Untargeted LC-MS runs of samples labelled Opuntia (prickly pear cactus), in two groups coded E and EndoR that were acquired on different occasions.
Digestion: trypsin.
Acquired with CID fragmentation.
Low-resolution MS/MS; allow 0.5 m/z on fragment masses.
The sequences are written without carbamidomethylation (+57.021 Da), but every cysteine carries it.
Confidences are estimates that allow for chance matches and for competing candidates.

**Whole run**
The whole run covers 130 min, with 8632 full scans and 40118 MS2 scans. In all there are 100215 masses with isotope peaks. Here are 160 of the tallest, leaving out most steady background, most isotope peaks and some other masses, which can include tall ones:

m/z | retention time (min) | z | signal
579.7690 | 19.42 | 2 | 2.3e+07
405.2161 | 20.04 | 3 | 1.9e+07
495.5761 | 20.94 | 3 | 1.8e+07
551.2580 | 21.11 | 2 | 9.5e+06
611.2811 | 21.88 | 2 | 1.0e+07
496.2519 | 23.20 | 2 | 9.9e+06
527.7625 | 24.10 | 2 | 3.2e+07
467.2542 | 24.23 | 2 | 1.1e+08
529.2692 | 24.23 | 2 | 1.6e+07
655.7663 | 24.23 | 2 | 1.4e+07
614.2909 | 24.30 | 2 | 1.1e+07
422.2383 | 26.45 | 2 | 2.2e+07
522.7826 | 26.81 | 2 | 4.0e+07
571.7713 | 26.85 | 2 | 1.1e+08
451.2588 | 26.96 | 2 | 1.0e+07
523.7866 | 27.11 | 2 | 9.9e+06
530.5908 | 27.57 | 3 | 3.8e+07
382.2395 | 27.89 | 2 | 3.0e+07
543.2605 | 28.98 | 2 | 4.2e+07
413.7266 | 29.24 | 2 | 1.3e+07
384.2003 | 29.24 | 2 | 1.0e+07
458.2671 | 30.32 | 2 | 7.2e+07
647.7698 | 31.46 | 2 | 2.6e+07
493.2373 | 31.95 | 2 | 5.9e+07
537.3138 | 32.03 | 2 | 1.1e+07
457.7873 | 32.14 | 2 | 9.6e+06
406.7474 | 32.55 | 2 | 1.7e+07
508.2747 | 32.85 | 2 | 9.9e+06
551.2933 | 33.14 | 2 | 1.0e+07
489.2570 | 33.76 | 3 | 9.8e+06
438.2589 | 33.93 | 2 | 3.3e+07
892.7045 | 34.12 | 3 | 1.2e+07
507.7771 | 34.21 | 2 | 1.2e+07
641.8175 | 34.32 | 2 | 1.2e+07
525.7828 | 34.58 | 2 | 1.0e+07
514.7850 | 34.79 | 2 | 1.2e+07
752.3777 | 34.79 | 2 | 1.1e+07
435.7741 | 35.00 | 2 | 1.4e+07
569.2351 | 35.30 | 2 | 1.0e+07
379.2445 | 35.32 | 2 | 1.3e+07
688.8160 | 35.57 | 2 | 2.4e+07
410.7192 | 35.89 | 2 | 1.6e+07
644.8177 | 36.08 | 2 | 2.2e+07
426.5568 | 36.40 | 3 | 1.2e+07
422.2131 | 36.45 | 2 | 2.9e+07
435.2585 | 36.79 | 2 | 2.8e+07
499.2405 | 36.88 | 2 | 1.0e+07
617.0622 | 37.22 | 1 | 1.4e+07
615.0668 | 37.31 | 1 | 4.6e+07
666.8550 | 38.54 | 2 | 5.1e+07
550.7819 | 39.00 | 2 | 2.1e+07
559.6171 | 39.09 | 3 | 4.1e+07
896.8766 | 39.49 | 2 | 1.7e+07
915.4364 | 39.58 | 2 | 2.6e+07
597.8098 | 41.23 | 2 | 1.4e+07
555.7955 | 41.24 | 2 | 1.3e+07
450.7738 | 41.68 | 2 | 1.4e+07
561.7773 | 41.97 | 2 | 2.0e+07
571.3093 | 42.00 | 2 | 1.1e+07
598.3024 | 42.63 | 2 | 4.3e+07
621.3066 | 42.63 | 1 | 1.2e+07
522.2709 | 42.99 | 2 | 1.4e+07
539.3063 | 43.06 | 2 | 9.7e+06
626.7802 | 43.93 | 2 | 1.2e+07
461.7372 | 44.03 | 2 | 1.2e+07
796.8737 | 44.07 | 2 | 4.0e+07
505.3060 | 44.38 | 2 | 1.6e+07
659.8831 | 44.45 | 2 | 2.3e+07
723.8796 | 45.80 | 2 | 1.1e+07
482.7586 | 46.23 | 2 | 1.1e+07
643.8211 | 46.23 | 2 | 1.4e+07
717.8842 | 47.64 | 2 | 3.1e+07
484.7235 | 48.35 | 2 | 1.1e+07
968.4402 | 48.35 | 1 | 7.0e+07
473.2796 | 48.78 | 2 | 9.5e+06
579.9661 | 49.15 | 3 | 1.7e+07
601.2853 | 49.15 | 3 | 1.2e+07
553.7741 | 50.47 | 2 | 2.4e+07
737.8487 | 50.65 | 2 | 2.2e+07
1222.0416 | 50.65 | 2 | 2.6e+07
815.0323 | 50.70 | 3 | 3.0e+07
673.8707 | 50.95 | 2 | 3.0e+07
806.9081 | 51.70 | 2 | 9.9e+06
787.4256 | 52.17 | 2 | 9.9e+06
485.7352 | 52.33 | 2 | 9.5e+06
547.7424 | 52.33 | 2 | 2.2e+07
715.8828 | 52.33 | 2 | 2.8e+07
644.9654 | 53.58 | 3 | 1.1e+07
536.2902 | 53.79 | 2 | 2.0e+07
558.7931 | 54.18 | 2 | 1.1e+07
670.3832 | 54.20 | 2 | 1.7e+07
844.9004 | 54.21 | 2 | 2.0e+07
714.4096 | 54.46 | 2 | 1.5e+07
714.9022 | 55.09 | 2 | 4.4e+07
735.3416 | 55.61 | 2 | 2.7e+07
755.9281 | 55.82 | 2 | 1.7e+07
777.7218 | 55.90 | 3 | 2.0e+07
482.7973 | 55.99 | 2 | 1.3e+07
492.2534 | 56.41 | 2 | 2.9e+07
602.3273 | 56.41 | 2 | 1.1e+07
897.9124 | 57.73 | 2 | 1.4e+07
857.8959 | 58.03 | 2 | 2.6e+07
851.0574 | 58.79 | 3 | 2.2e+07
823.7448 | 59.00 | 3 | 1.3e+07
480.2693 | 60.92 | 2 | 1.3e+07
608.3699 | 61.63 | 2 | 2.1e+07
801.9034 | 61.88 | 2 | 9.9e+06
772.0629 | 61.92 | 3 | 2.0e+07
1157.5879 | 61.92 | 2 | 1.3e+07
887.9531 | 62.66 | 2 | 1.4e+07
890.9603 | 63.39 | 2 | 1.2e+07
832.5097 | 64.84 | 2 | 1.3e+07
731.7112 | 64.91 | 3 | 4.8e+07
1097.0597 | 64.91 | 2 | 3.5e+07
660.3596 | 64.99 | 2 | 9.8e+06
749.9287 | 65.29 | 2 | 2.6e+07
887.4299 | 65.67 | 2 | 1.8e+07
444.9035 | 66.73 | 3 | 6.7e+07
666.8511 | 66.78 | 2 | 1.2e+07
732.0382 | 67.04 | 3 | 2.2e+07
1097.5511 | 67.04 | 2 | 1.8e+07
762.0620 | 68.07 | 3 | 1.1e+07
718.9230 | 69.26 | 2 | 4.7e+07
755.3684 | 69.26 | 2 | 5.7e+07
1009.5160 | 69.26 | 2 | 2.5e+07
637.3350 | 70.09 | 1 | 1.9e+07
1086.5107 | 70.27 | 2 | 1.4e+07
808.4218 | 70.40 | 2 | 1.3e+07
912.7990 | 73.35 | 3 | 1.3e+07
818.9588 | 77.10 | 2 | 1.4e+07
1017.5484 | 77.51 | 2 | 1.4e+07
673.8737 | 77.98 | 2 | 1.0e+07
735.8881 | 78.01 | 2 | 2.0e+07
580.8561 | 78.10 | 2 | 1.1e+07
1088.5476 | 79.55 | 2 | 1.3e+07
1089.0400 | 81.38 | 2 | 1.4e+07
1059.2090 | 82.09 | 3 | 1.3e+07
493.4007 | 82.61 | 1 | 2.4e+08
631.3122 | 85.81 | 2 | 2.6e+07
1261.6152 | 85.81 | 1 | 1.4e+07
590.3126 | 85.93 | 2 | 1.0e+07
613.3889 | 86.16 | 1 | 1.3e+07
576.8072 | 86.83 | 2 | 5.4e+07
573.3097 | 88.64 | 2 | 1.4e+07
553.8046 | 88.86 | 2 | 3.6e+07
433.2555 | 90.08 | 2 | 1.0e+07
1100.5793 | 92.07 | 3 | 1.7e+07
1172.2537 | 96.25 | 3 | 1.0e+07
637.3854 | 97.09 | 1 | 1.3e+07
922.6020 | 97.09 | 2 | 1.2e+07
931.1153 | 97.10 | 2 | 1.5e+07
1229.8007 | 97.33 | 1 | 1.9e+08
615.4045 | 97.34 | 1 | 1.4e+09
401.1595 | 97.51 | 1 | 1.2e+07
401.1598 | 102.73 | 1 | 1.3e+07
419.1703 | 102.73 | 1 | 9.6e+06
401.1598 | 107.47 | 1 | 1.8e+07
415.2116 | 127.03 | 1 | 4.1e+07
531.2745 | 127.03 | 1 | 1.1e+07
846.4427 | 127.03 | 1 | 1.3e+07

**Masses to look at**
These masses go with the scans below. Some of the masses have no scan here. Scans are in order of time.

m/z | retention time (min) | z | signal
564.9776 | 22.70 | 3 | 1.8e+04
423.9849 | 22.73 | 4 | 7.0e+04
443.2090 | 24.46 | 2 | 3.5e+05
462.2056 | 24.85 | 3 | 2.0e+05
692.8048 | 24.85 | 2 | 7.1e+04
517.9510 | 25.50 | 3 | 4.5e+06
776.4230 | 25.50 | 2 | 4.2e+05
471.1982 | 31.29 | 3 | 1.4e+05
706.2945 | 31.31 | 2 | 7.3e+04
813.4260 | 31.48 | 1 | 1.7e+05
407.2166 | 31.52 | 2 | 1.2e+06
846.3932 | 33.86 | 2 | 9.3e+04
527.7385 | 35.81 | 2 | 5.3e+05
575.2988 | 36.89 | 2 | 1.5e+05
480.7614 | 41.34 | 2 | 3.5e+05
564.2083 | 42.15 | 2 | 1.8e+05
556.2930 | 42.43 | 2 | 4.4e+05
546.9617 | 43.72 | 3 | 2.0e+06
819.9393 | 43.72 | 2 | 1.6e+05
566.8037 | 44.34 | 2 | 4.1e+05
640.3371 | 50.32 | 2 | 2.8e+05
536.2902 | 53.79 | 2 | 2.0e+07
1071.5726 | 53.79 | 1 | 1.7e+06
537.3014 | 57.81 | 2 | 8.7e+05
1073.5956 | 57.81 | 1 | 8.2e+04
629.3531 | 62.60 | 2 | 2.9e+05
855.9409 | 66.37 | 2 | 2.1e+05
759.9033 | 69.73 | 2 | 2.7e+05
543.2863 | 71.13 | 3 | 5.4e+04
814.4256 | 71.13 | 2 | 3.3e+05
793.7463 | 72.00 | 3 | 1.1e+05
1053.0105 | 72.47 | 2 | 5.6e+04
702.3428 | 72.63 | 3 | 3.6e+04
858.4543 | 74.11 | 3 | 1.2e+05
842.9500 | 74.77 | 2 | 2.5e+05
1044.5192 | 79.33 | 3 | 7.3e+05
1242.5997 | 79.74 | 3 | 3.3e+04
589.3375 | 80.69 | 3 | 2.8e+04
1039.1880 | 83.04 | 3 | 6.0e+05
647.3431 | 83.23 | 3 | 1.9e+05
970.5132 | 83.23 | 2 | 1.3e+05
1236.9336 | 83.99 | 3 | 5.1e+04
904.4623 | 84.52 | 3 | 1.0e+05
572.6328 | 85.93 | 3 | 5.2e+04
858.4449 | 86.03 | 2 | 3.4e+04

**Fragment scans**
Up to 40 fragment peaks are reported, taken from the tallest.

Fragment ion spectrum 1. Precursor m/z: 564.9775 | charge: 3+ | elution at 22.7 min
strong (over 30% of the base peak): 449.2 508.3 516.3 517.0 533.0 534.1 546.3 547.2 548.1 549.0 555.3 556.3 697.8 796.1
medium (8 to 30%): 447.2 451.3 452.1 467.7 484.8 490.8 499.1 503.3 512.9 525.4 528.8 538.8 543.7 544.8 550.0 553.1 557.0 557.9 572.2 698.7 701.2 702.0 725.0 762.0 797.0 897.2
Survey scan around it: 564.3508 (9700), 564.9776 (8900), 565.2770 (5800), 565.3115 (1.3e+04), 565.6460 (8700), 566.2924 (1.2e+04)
Assignment: AVKPEEAAPVEAEKPK
Probability correct: 99%
Alternatives: none found
Fragment matches: b9 2+ 447.2, y8 2+ 449.2, y9 2+ 484.8, y14 3+ 508.3, b15 3+ 516.3, y5 572.2, y13 2+ 697.8, y6 701.2, y6 isotope 702.0, b7 or b14 2+ 725.0, y14 2+ 762.0, b8 796.1, b8 isotope 797.0, y8 897.2

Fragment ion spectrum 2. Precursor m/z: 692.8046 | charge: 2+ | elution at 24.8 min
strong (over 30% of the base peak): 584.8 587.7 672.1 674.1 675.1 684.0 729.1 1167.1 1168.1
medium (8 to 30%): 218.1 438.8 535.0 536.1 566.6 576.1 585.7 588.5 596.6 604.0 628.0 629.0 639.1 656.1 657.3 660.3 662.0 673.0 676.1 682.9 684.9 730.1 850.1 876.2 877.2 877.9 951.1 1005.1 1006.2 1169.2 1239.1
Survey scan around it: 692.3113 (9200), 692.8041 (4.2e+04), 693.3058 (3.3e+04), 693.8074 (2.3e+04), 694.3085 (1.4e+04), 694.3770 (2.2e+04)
Assignment: SEYEFGHTTDAK
Probability correct: 99%
Alternatives: none found
Fragment matches: y2 218.1, y8 2+ 438.8, y5 535.0, y10 2+ 584.8, a5 628.0, b5 656.1, y6 672.1, y6 isotope 673.0, p-H2O 2+ 684.0, y7 729.1, y7 isotope 730.1, b7 850.1, y8 876.2, b8 951.1, y9 1005.1, b10 1167.1

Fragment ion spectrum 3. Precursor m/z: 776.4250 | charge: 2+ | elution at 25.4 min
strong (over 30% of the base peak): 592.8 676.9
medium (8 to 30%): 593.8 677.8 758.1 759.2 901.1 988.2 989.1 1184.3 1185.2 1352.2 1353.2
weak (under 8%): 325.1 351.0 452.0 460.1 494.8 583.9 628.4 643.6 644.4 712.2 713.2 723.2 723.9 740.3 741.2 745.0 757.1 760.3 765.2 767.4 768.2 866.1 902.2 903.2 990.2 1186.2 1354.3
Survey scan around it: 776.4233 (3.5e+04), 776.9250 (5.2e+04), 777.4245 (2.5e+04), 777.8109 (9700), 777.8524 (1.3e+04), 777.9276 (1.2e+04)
Assignment: AKPAPVSPTNEELAK
Probability correct: 99%
Alternatives: none found
Fragment matches: b4-NH3 351.0, y4 460.1, y11 2+ 592.8, y12 2+ 628.4, y13 2+ 676.9, p-H2O 2+ 767.4, y8 901.1, y8 isotope 902.2, y9 988.2, y9 isotope 989.1, y11 1184.3, y13 1352.2, y13 isotope 1353.2

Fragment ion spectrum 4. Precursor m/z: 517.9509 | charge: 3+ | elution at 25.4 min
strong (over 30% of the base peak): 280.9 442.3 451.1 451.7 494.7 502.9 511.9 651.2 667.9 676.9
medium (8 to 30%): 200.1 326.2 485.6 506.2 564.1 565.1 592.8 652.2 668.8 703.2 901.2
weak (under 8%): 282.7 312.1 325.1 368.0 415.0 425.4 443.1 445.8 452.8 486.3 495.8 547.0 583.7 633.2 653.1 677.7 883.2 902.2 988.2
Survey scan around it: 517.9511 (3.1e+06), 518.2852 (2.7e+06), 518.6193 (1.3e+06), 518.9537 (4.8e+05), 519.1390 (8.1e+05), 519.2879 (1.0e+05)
The same neutral mass as scan 3, in a different charge state and at about the same time. Shared peaks include that scan's y8, y9, y11 2+ and y13 2+.
Assignment: AKPAPVSPTNEELAK
Probability correct: 99%
Alternatives: none found
Fragment matches: b2 or y2-H2O 200.1, b6 2+ 282.7, b7 2+ 326.2, b4 368.0, y8 2+ 451.1, y9-H2O 2+ 485.6, y9 2+ 494.7, p-H2O 3+ 511.9, b6 564.1, b6 isotope 565.1, y11-H2O 2+ 583.7, y11 2+ 592.8, b7-H2O 633.2, b7 651.2, b7 isotope 652.2, b13 2+ 667.9, y13 2+ 676.9, y6 703.2, y8-H2O 883.2, y8 901.2, y8 isotope 902.2, y9 988.2

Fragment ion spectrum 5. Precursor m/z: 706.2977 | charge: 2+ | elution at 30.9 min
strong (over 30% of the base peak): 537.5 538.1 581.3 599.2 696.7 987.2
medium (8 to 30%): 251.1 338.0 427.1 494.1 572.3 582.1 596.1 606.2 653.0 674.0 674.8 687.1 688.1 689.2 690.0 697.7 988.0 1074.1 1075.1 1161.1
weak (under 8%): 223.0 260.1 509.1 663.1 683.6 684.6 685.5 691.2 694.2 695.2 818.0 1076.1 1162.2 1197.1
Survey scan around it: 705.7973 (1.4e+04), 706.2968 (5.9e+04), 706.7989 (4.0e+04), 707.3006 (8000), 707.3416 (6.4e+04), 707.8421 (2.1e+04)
Assignment: SYSPGDADEDDLK
Probability correct: 90%
Alternatives: none found
Fragment matches: a2 223.0, b2 251.1, y2 260.1, b3 338.0, y10 2+ 538.1, y11-H2O 2+ 572.3, y11 2+ 581.3, y12 2+ 663.1, y10 1074.1, y10 isotope 1075.1, y11 1161.1, y11 isotope 1162.2

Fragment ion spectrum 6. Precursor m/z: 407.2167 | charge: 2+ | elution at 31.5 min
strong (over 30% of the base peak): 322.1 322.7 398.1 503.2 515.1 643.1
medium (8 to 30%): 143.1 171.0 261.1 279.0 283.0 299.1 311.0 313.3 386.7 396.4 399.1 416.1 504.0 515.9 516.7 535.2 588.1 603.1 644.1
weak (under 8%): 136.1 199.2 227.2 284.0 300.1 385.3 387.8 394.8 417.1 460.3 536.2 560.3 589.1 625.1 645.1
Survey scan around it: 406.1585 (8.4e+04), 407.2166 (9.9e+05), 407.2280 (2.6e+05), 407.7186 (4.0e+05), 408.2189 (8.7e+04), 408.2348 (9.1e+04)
Assignment: GLQVHPY
Probability correct: 95%
Alternatives: none found
Fragment matches: Y immonium 136.1, a2 143.1, b2 171.0, y2-H2O 261.1, y2 279.0, b3 299.1, y5 2+ 322.1, y3 416.1, y3 isotope 417.1, y4 515.1, y4 isotope 515.9, b5 535.2, b5 isotope 536.2, y5 643.1, y5 isotope 644.1

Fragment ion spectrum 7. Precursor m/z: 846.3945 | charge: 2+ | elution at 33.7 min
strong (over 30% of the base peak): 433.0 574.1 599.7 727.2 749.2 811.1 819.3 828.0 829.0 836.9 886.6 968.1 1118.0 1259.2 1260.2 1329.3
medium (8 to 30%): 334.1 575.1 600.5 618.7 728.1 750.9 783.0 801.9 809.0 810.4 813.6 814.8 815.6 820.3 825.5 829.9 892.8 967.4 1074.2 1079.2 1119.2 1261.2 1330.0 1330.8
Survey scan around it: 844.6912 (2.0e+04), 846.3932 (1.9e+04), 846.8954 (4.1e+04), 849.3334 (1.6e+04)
Assignment: none found

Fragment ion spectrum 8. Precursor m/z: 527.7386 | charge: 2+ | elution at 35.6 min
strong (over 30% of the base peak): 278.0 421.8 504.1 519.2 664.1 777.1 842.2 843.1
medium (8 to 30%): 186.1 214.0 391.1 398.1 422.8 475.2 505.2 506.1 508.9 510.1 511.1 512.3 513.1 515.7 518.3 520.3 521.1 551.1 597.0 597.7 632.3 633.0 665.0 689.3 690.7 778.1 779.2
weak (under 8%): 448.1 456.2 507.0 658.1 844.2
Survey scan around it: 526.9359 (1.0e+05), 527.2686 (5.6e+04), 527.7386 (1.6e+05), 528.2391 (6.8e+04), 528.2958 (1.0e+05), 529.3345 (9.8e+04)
Assignment: YNLCPEMK
Probability correct: 55%
Alternatives: none found
Fragment matches: y2 or b2 278.0, b3 391.1, y4 504.1, y4 isotope 505.2, b4 551.1, y5 664.1, y5 isotope 665.0, y6 or b6 777.1

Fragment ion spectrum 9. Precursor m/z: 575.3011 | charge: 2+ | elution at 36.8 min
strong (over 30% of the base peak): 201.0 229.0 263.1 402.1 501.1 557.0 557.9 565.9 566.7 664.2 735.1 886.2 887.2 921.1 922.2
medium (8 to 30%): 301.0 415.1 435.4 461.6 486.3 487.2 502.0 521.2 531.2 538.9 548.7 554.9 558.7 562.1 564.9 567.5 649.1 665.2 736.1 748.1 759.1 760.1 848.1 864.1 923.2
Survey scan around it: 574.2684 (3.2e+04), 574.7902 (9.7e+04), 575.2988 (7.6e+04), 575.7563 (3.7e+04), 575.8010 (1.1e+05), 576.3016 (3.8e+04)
Assignment: LDGEAYVNIR
Probability correct: 99%
Alternatives: none found
Fragment matches: a2 201.0, b2 229.0, y3 402.1, b4 415.1, b5 486.3, y4 501.1, y4 isotope 502.0, p-H2O 2+ 565.9, b6 649.1, y5 664.2, y5 isotope 665.2, y6 735.1, y6 isotope 736.1, b7 748.1, y7 864.1, y8 921.1, y8 isotope 922.2

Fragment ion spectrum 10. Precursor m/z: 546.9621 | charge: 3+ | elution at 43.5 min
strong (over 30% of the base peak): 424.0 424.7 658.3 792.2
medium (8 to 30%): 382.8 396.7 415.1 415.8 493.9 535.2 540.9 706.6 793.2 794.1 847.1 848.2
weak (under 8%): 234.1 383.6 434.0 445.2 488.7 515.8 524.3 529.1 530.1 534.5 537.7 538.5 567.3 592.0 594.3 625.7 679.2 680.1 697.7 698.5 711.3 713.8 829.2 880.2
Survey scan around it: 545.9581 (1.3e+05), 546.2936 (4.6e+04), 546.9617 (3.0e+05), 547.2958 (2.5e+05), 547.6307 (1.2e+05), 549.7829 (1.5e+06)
Assignment: LLDSHLIPSASAAESK
Probability correct: 99%
Alternatives: none found
Fragment matches: y2 234.1, b7 2+ 396.7, y9-H2O 2+ 415.1, y9 2+ 424.0, y4 434.0, b8 2+ 445.2, b9 2+ 488.7, b10 2+ 524.3, p-H2O 3+ 540.9, y6 592.0, b6 679.2, y14 2+ 706.6, b7 792.2, b7 isotope 793.2, y9 847.1, y9 isotope 848.2

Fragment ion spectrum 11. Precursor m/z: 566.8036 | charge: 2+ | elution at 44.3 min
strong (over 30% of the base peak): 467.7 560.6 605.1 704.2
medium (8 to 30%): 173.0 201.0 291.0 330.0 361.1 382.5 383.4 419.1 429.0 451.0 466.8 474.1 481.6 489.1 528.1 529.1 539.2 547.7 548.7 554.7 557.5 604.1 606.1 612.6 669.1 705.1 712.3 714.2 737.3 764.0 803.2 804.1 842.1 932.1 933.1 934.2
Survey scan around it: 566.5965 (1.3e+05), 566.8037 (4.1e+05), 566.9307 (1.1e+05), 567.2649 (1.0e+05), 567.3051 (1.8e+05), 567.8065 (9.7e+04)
Assignment: SLEVVWQGSK
Probability correct: 99%
Alternatives: none found
Fragment matches: a2 173.0, b2 201.0, y3 291.0, b3 330.0, y4 419.1, b4 429.0, y8 2+ 466.8, b5 528.1, b5 isotope 529.1, p-H2O 2+ 557.5, y5 605.1, y5 isotope 606.1, y6 704.2, y6 isotope 705.1, b6 714.2, y7 803.2, y7 isotope 804.1, b7 842.1

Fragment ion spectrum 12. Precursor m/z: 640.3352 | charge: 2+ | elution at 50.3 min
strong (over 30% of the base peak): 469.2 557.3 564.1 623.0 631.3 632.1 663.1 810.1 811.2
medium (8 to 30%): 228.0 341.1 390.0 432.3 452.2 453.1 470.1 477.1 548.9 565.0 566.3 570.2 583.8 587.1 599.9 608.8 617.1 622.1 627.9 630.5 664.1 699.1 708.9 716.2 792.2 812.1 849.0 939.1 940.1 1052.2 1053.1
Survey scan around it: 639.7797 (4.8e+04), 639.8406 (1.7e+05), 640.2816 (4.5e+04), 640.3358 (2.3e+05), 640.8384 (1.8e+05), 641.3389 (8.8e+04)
Assignment: LNLEFVSSNTR
Probability correct: 99%
Alternatives: none found
Fragment matches: b2 228.0, b3 341.1, y3 390.0, b4-H2O 452.2, b4 470.1, y4 477.1, y5 564.1, y5 isotope 565.0, y10 2+ 583.8, b5 617.1, p-H2O 2+ 631.3, y6 663.1, y6 isotope 664.1, b6 716.2, y7 810.1, y7 isotope 811.2, y8 939.1, y8 isotope 940.1

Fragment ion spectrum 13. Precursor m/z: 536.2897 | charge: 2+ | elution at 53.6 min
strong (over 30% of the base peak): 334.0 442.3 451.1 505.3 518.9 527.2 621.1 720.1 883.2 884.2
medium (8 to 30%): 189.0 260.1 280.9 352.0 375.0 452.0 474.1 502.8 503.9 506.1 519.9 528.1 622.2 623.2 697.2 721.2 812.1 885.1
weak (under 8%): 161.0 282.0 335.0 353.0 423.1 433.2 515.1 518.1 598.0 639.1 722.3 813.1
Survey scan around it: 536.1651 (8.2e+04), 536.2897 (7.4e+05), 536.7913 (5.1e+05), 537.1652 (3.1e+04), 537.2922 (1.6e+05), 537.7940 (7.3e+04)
Assignment: TSYVFVDLK
Probability correct: 99%
Alternatives: none found
Fragment matches: a2 161.0, b2 189.0, y2 260.1, b3-H2O 334.0, b3 352.0, y3 375.0, a4 423.1, y7 2+ 442.3, b4 451.1, b4 isotope 452.0, y4 474.1, p-H2O 2+ 527.2, b5 598.0, y5 621.1, y5 isotope 622.2, b6 697.2, y6 720.1, y6 isotope 721.2, b7 812.1, b7 isotope 813.1, y7 883.2, y7 isotope 884.2

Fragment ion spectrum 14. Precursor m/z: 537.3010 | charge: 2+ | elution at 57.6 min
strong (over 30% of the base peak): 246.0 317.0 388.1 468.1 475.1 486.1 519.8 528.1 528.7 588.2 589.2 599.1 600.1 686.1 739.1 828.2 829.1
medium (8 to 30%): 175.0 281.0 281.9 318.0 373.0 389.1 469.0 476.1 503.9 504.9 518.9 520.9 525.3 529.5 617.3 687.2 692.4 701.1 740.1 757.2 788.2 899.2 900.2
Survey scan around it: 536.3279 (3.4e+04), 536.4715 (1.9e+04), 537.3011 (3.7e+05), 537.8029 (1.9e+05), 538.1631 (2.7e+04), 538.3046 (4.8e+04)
Assignment: [+42.0106]-ATASLLSAAAR
Probability correct: 99%
Alternatives: none found
Fragment matches: y1 175.0, y2 246.0, y3 317.0, b4 373.0, y4 388.1, y4 isotope 389.1, b5-H2O 468.1, y5 475.1, y5 isotope 476.1, b5 486.1, p-H2O 2+ 528.1, y6 588.2, y6 isotope 589.2, b6 599.1, b6 isotope 600.1, b7 686.1, b7 isotope 687.2, y7 701.1, b8 757.2, y8 788.2, b9 828.2, b9 isotope 829.1, b10 899.2, b10 isotope 900.2

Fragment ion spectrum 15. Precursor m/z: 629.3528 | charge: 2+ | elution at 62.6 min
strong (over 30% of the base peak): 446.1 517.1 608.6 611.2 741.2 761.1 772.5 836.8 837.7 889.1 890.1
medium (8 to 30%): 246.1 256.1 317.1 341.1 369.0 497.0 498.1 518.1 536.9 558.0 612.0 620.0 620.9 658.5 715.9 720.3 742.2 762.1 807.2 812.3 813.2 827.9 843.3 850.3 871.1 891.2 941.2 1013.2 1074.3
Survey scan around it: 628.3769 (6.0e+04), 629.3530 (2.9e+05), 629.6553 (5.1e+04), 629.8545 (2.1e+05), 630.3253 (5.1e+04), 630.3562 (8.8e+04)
Assignment: LAAIQMIAEAAR
Probability correct: 99%
Alternatives: none found
Fragment matches: y2 246.1, b3 256.1, y3 317.1, a4 341.1, b4 369.0, y4 446.1, b5 497.0, y5 517.1, y5 isotope 518.1, p-H2O 2+ 620.0, b7 741.2, b7 isotope 742.2, y7 761.1, y7 isotope 762.1, b8 812.3, y8 889.1, y8 isotope 890.1, b9 941.2

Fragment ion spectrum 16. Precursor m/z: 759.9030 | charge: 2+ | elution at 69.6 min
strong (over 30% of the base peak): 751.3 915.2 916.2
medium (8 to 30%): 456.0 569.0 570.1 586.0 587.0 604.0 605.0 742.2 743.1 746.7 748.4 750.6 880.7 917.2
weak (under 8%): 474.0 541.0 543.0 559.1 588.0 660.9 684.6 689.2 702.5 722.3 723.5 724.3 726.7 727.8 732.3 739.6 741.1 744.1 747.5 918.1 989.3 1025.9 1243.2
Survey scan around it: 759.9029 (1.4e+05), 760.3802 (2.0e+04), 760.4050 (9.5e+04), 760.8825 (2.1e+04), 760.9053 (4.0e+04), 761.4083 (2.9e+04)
Assignment: no reliable match

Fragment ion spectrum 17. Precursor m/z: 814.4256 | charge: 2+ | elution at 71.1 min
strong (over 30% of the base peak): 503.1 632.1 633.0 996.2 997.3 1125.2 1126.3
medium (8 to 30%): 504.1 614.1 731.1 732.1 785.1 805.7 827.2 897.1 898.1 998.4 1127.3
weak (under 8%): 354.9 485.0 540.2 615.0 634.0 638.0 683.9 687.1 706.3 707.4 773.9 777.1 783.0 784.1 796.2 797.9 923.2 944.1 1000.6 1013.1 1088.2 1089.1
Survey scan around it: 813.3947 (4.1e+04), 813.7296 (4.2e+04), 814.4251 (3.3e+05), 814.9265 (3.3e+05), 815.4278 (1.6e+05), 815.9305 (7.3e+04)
Assignment: AIEILDELVEPGSDK
Probability correct: 90%
Alternatives: none found
Fragment matches: y5-H2O 485.0, y5 503.1, y5 isotope 504.1, b5 540.2, y6-H2O 614.1, y6 632.1, y6 isotope 633.0, y7 731.1, b7 784.1, y8-NH3 827.2, b8 897.1, b8 isotope 898.1, b9 996.2, b9 isotope 997.3, y10 1088.2, b10 1125.2, b10 isotope 1126.3

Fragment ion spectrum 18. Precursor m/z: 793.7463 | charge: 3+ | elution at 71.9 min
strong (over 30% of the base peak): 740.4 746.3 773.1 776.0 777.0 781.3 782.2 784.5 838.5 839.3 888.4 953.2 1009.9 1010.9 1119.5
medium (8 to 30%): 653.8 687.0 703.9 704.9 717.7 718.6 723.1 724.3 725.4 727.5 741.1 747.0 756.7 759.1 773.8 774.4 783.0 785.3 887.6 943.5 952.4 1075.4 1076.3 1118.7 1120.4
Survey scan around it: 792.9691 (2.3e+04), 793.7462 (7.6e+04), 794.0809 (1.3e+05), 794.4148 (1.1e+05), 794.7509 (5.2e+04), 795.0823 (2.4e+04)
Assignment: AASMDEVLQQADVVSLHPILDK
Probability correct: 90%
Alternatives: none found
Fragment matches: y12 2+ 653.8, y19 3+ or y13 2+ 717.7, b15 2+ 773.1, y14 2+ 782.2, y15 2+ 838.5, y16 2+ 888.4, y17 2+ 952.4, y18 2+ 1009.9, y20 2+ 1119.5

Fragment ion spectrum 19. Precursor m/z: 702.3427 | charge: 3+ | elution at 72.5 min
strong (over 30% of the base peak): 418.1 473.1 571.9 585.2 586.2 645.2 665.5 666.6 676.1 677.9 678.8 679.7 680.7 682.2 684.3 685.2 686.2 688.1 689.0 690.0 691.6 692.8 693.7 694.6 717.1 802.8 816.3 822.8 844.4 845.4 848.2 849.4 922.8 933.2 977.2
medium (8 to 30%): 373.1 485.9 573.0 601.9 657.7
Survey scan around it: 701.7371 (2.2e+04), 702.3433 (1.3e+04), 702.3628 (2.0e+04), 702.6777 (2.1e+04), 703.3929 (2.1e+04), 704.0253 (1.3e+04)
Assignment: M[+15.9949]NAEGAALQGSGWVWLGVDK
Probability correct: 90%
Alternatives: none found
Fragment matches: y4 418.1, y11 2+ 601.9, b13 2+ 645.2, y12-NH3 2+ or y12-H2O 2+ 657.7, y12 2+ 666.6, y6 717.1, y7 816.3, y16 2+ 822.8, b16 2+ 844.4, y18 2+ or b18 2+ 922.8

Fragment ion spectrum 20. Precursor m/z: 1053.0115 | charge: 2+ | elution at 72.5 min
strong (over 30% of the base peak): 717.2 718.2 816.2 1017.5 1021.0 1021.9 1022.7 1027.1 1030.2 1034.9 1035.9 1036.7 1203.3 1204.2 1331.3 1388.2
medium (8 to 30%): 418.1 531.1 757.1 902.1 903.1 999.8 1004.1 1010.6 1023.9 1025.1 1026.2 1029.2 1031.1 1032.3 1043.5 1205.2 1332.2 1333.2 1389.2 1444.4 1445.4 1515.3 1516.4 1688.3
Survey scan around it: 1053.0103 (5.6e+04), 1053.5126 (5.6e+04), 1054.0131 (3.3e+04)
The same neutral mass as scan 19, in a different charge state and at about the same time. The peaks in common include that scan's y4, y6 and y7.
Assignment: M[+15.9949]NAEGAALQGSGWVWLGVDK
Probability correct: 90%
Alternatives: none found
Fragment matches: y4 418.1, y5 531.1, y6 717.2, y6 isotope 718.2, b8-NH3 757.1, y7 816.2, b9 902.1, b11-NH3 1029.2, p-H2O 2+ 1043.5, y11 1203.3, y11 isotope 1204.2, y12 1331.3, y12 isotope 1332.2, b14 1388.2, b14 isotope 1389.2, y13 1444.4, y13 isotope 1445.4, y14 1515.3

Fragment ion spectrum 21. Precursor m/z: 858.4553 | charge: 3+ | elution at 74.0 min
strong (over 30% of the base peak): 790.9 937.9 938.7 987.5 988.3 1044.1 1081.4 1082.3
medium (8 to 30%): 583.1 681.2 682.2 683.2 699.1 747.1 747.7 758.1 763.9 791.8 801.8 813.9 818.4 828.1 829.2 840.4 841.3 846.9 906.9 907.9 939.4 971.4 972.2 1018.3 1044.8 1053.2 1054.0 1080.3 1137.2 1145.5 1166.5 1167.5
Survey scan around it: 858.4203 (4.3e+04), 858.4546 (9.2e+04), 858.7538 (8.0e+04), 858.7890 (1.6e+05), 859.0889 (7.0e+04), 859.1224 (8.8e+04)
Assignment: QLSSALVFFSNPVTAASAAQSLHAR
Probability correct: 90%
Alternatives: none found
Fragment matches: y5 583.1, b7-H2O or y14-H2O 2+ 681.2, b7 699.1, y15 2+ 747.7, y16 2+ 790.9, y18 2+ 937.9, y19 2+ 987.5, y20 2+ 1044.1, b10 1080.3

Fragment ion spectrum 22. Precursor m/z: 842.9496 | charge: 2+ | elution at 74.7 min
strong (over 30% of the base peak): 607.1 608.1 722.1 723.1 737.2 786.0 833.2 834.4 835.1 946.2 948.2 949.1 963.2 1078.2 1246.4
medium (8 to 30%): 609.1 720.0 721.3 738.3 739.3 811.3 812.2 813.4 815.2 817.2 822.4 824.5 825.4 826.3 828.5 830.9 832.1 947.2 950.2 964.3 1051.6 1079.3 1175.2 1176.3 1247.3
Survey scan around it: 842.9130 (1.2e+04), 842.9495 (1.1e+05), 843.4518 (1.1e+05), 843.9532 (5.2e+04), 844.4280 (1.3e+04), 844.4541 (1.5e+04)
Assignment: NPNLANLLIDPEFSK
Probability correct: 99%
Alternatives: none found
Fragment matches: y5 607.1, y5 isotope 608.1, b7-NH3 720.0, y6 722.1, y6 isotope 723.1, b7 or y13 2+ 737.2, y14 2+ 786.0, y7-H2O 817.2, y7 835.1, y8 948.2, y8 isotope 949.1, b9 963.2, b9 isotope 964.3, b10 1078.2, b10 isotope 1079.3, y10 or b11 1175.2, y11 1246.4, y11 isotope 1247.3

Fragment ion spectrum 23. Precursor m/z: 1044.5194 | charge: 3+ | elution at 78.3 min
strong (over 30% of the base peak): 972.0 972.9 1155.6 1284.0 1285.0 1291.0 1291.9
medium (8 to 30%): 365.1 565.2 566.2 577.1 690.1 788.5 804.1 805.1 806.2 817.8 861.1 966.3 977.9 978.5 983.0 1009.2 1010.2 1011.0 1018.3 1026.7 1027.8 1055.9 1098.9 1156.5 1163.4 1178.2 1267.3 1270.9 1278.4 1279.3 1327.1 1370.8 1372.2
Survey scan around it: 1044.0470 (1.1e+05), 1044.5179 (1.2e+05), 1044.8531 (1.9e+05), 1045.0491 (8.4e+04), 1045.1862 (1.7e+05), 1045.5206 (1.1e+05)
Assignment: TVPPAVPGIM[+15.9949]FLSGGQSEEEATLNLNAMNK
Probability correct: 60%
Alternatives: none found
Fragment matches: b6 565.2, y5 577.1, y6 690.1, y7 804.1, y7 isotope 805.1, y9 1018.3, b22-H2O 2+ 1098.9, b23-H2O 2+ 1155.6, b25 2+ 1278.4, y24 2+ 1284.0, b27 2+ 1370.8

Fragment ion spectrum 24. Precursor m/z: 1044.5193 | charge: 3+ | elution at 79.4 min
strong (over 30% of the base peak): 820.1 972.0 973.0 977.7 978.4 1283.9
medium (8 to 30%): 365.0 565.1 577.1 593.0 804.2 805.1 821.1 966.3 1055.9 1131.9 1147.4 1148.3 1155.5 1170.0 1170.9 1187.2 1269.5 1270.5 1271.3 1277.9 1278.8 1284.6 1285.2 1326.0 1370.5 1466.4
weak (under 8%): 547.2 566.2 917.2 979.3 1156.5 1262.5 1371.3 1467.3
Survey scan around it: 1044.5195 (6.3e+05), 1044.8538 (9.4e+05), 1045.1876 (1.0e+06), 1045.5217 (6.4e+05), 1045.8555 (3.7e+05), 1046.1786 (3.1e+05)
Assignment: TVPPAVPGIM[+15.9949]FLSGGQSEEEATLNLNAMNK
Probability correct: 55%
Alternatives: none found
Fragment matches: b6-H2O 547.2, b6 565.1, b6 isotope 566.2, y5 577.1, y7 804.2, y7 isotope 805.1, y8 917.2, b23-H2O 2+ 1155.5, y24 2+ 1283.9, b27 2+ 1370.5, y28 2+ 1466.4

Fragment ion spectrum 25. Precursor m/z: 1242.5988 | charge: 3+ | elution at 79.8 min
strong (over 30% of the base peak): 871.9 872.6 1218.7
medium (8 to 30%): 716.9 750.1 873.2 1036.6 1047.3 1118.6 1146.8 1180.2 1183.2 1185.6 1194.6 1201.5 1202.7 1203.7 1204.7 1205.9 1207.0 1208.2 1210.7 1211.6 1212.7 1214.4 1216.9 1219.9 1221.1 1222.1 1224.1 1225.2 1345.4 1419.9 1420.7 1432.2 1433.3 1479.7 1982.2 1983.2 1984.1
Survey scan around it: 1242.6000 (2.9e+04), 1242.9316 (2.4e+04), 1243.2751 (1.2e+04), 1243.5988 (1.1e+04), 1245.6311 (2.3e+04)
Assignment: SSANVEDLAGM[+15.9949]SAAGLYESIPNVSPSNPTVFGNAVSR isolated at M+1
Probability correct: 60%
Alternatives: none found
Fragment matches: y14 2+ 716.9, y17 2+ 871.9, y20 2+ 1036.6, b23 2+ 1146.8, y28 2+ 1419.9

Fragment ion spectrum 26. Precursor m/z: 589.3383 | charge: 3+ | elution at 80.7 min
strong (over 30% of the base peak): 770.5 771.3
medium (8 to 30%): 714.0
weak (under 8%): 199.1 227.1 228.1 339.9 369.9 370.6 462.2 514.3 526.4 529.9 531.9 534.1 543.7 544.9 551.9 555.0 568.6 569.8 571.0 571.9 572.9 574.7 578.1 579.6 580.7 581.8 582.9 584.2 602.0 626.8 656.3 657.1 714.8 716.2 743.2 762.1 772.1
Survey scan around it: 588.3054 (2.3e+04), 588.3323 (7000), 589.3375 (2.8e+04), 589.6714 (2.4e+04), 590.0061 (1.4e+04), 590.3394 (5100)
Assignment: LILDFLQAIHVAEQR
Probability correct: 99%
Alternatives: none found
Fragment matches: b2 227.1, b3 339.9, y8 2+ 462.2, y11 2+ 656.3, y12 2+ 714.0, y13 2+ 770.5

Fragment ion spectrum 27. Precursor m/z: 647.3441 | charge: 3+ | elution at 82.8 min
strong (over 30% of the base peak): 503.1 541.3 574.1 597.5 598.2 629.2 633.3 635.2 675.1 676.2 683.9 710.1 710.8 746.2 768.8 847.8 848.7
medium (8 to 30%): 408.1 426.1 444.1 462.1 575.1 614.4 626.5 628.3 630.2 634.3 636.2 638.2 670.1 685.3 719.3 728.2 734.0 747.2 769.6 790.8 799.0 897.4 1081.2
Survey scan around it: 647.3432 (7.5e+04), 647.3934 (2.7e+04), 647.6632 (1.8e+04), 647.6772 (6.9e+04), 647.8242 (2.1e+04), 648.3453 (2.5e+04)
Assignment: [+42.0106]-TTHVPLQDFLATAVDAAK
Probability correct: 90%
Alternatives: none found
Fragment matches: y5 503.1, b9 2+ 541.3, y6 574.1, y6 isotope 575.1, b10 2+ 597.5, b11 2+ 633.3, y7 675.1, y7 isotope 676.2, b12 2+ 683.9, b13 2+ 719.3, y8-H2O 728.2, y8 746.2, b14 2+ 768.8, b17 2+ 897.4, b9 1081.2

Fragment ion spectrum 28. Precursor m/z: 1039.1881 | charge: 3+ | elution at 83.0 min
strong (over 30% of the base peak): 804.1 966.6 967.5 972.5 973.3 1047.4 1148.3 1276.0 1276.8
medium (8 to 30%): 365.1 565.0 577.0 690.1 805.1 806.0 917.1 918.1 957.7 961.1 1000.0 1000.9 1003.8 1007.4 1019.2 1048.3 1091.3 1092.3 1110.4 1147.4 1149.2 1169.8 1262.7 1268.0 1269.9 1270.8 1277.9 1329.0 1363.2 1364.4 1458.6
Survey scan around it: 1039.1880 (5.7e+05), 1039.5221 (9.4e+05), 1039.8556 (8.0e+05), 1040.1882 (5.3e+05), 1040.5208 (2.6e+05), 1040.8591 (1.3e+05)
Assignment: TVPPAVPGIMFLSGGQSEEEATLNLNAMNK
Probability correct: 60%
Alternatives: none found
Fragment matches: b6 565.0, y5 577.0, y6 690.1, y7 804.1, y7 isotope 805.1, y8 917.1, y19 2+ 1003.8, b11-H2O 1092.3, b11 1110.4, b23-H2O 2+ 1147.4, b25 2+ 1269.9, y24 2+ 1276.0, y13-H2O or y28 2+ 1458.6

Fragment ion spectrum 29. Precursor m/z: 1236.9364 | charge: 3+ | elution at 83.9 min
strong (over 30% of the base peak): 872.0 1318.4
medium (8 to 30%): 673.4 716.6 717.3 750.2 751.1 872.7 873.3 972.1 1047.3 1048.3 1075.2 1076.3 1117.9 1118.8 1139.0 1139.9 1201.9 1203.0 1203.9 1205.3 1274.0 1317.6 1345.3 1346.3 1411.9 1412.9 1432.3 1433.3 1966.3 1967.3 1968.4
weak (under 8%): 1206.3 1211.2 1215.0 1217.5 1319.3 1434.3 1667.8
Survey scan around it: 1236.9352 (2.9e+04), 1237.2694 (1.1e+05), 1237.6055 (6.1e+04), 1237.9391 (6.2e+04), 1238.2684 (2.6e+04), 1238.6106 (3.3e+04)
Assignment: SSANVEDLAGMSAAGLYESIPNVSPSNPTVFGNAVSR
Probability correct: 90%
Alternatives: none found
Fragment matches: y13 2+ 673.4, y14 2+ 716.6, y7 750.2, y7 isotope 751.1, y17 2+ 872.0, y19 2+ 972.1, y10 1047.3, b11 1075.2, y21 2+ 1117.9, b23 2+ 1139.0, y23 2+ 1203.0, a13 1205.3, y25 2+ 1274.0, y26 2+ 1317.6, y13 1345.3, y13 isotope 1346.3, y28 2+ 1411.9, y14 1432.3, y14 isotope 1433.3

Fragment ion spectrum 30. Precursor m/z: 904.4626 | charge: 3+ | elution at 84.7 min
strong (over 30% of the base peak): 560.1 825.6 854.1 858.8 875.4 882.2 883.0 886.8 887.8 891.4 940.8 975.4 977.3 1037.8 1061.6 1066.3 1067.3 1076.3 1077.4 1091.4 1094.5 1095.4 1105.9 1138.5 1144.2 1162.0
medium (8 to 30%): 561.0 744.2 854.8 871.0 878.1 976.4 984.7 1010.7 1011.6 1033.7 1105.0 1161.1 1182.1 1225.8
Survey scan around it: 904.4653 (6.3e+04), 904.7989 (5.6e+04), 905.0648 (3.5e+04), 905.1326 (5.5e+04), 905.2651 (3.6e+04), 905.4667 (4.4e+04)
Assignment: TTNLPHMLPSEEAFAAAVSALGIENK
Probability correct: 90%
Alternatives: none found
Fragment matches: y5 560.1, y5 isotope 561.0, y7 744.2, y17 2+ 854.1, y25 3+ 871.0, b17 2+ 891.4, b18 2+ 940.8, b19 2+ 984.7, b21 2+ 1076.3, b22 2+ 1105.0, b23 2+ 1162.0

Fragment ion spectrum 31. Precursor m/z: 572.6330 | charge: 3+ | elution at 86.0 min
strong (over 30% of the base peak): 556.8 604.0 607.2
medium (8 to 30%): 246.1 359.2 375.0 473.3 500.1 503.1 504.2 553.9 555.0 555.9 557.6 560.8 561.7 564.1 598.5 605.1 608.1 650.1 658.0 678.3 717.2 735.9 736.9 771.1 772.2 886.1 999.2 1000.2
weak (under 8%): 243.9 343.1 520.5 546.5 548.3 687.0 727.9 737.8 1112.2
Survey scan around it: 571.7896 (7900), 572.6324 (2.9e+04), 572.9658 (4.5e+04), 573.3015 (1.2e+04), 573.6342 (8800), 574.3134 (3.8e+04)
Assignment: DQVESVIDLITQEAR
Probability correct: 99%
Alternatives: none found
Fragment matches: b2 243.9, y2 246.1, b3 343.1, y6 2+ 359.2, y3 375.0, y8 2+ 473.3, b9 2+ 500.1, y4 503.1, y4 isotope 504.2, y9-H2O 2+ 520.5, b10 2+ 556.8, y5 604.0, y5 isotope 605.1, b11 2+ 607.2, b6 658.0, y12-H2O 2+ 678.3, y12 2+ 687.0, y6 717.2, b13 2+ 735.9, y13 2+ 736.9, b7 or b14 2+ 771.1, b8 886.1, b9 999.2, b10 1112.2

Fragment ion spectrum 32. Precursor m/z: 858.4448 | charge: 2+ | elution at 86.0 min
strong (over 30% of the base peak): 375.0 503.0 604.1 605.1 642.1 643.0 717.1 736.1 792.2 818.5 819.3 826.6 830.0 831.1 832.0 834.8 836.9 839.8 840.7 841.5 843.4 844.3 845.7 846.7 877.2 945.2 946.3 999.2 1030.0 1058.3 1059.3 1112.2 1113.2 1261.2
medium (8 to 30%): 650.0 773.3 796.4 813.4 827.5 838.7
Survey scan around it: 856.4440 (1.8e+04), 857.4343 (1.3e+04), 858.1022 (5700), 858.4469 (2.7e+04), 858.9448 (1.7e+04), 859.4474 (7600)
The same neutral mass as scan 31, in a different charge state and at about the same time. The peaks in common include scan 31's b9, b10, y3, y4, y5 and y6.
Assignment: DQVESVIDLITQEAR
Probability correct: 99%
Alternatives: none found
Fragment matches: y3 375.0, y4 503.0, y5 604.1, y5 isotope 605.1, y6 717.1, y8 945.2, b9 999.2, y9 1058.3, y9 isotope 1059.3, b10 1112.2

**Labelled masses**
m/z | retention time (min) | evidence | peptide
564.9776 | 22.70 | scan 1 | AVKPEEAAPVEAEKPK
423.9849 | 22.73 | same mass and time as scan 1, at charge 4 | AVKPEEAAPVEAEKPK
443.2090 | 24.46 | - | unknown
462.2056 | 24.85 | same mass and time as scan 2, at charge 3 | SEYEFGHTTDAK
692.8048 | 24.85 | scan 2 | SEYEFGHTTDAK
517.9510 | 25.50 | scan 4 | AKPAPVSPTNEELAK
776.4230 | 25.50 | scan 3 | AKPAPVSPTNEELAK
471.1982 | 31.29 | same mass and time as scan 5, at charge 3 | SYSPGDADEDDLK
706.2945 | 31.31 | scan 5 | SYSPGDADEDDLK
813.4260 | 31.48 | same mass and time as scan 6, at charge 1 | GLQVHPY
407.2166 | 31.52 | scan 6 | GLQVHPY
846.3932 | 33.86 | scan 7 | unknown
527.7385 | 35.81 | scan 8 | YNLCPEMK (uncertain)
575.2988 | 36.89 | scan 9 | LDGEAYVNIR
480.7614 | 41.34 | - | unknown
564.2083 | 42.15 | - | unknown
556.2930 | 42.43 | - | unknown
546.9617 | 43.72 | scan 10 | LLDSHLIPSASAAESK
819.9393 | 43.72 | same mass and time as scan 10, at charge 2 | LLDSHLIPSASAAESK
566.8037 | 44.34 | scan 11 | SLEVVWQGSK
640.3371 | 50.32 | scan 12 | LNLEFVSSNTR
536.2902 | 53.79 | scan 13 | TSYVFVDLK
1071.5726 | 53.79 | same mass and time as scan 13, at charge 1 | TSYVFVDLK
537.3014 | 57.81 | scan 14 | [+42.0106]-ATASLLSAAAR
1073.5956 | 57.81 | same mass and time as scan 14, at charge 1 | [+42.0106]-ATASLLSAAAR
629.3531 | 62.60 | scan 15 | LAAIQMIAEAAR
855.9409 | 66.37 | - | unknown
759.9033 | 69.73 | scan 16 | unknown
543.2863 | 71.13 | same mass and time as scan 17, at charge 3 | AIEILDELVEPGSDK
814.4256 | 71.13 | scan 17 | AIEILDELVEPGSDK
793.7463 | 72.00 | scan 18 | AASMDEVLQQADVVSLHPILDK
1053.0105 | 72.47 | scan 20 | M[+15.9949]NAEGAALQGSGWVWLGVDK
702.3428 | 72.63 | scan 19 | M[+15.9949]NAEGAALQGSGWVWLGVDK
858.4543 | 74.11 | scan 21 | QLSSALVFFSNPVTAASAAQSLHAR
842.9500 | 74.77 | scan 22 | NPNLANLLIDPEFSK
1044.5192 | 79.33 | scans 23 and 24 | TVPPAVPGIM[+15.9949]FLSGGQSEEEATLNLNAMNK (uncertain)
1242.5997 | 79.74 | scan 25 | SSANVEDLAGM[+15.9949]SAAGLYESIPNVSPSNPTVFGNAVSR isolated at M+1 (uncertain)
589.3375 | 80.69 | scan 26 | LILDFLQAIHVAEQR
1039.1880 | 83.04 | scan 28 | TVPPAVPGIMFLSGGQSEEEATLNLNAMNK (uncertain)
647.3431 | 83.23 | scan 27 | [+42.0106]-TTHVPLQDFLATAVDAAK
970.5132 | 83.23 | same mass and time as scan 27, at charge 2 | [+42.0106]-TTHVPLQDFLATAVDAAK
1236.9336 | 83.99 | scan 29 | SSANVEDLAGMSAAGLYESIPNVSPSNPTVFGNAVSR
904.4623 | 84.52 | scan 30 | TTNLPHMLPSEEAFAAAVSALGIENK
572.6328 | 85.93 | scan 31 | DQVESVIDLITQEAR
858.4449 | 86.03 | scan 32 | DQVESVIDLITQEAR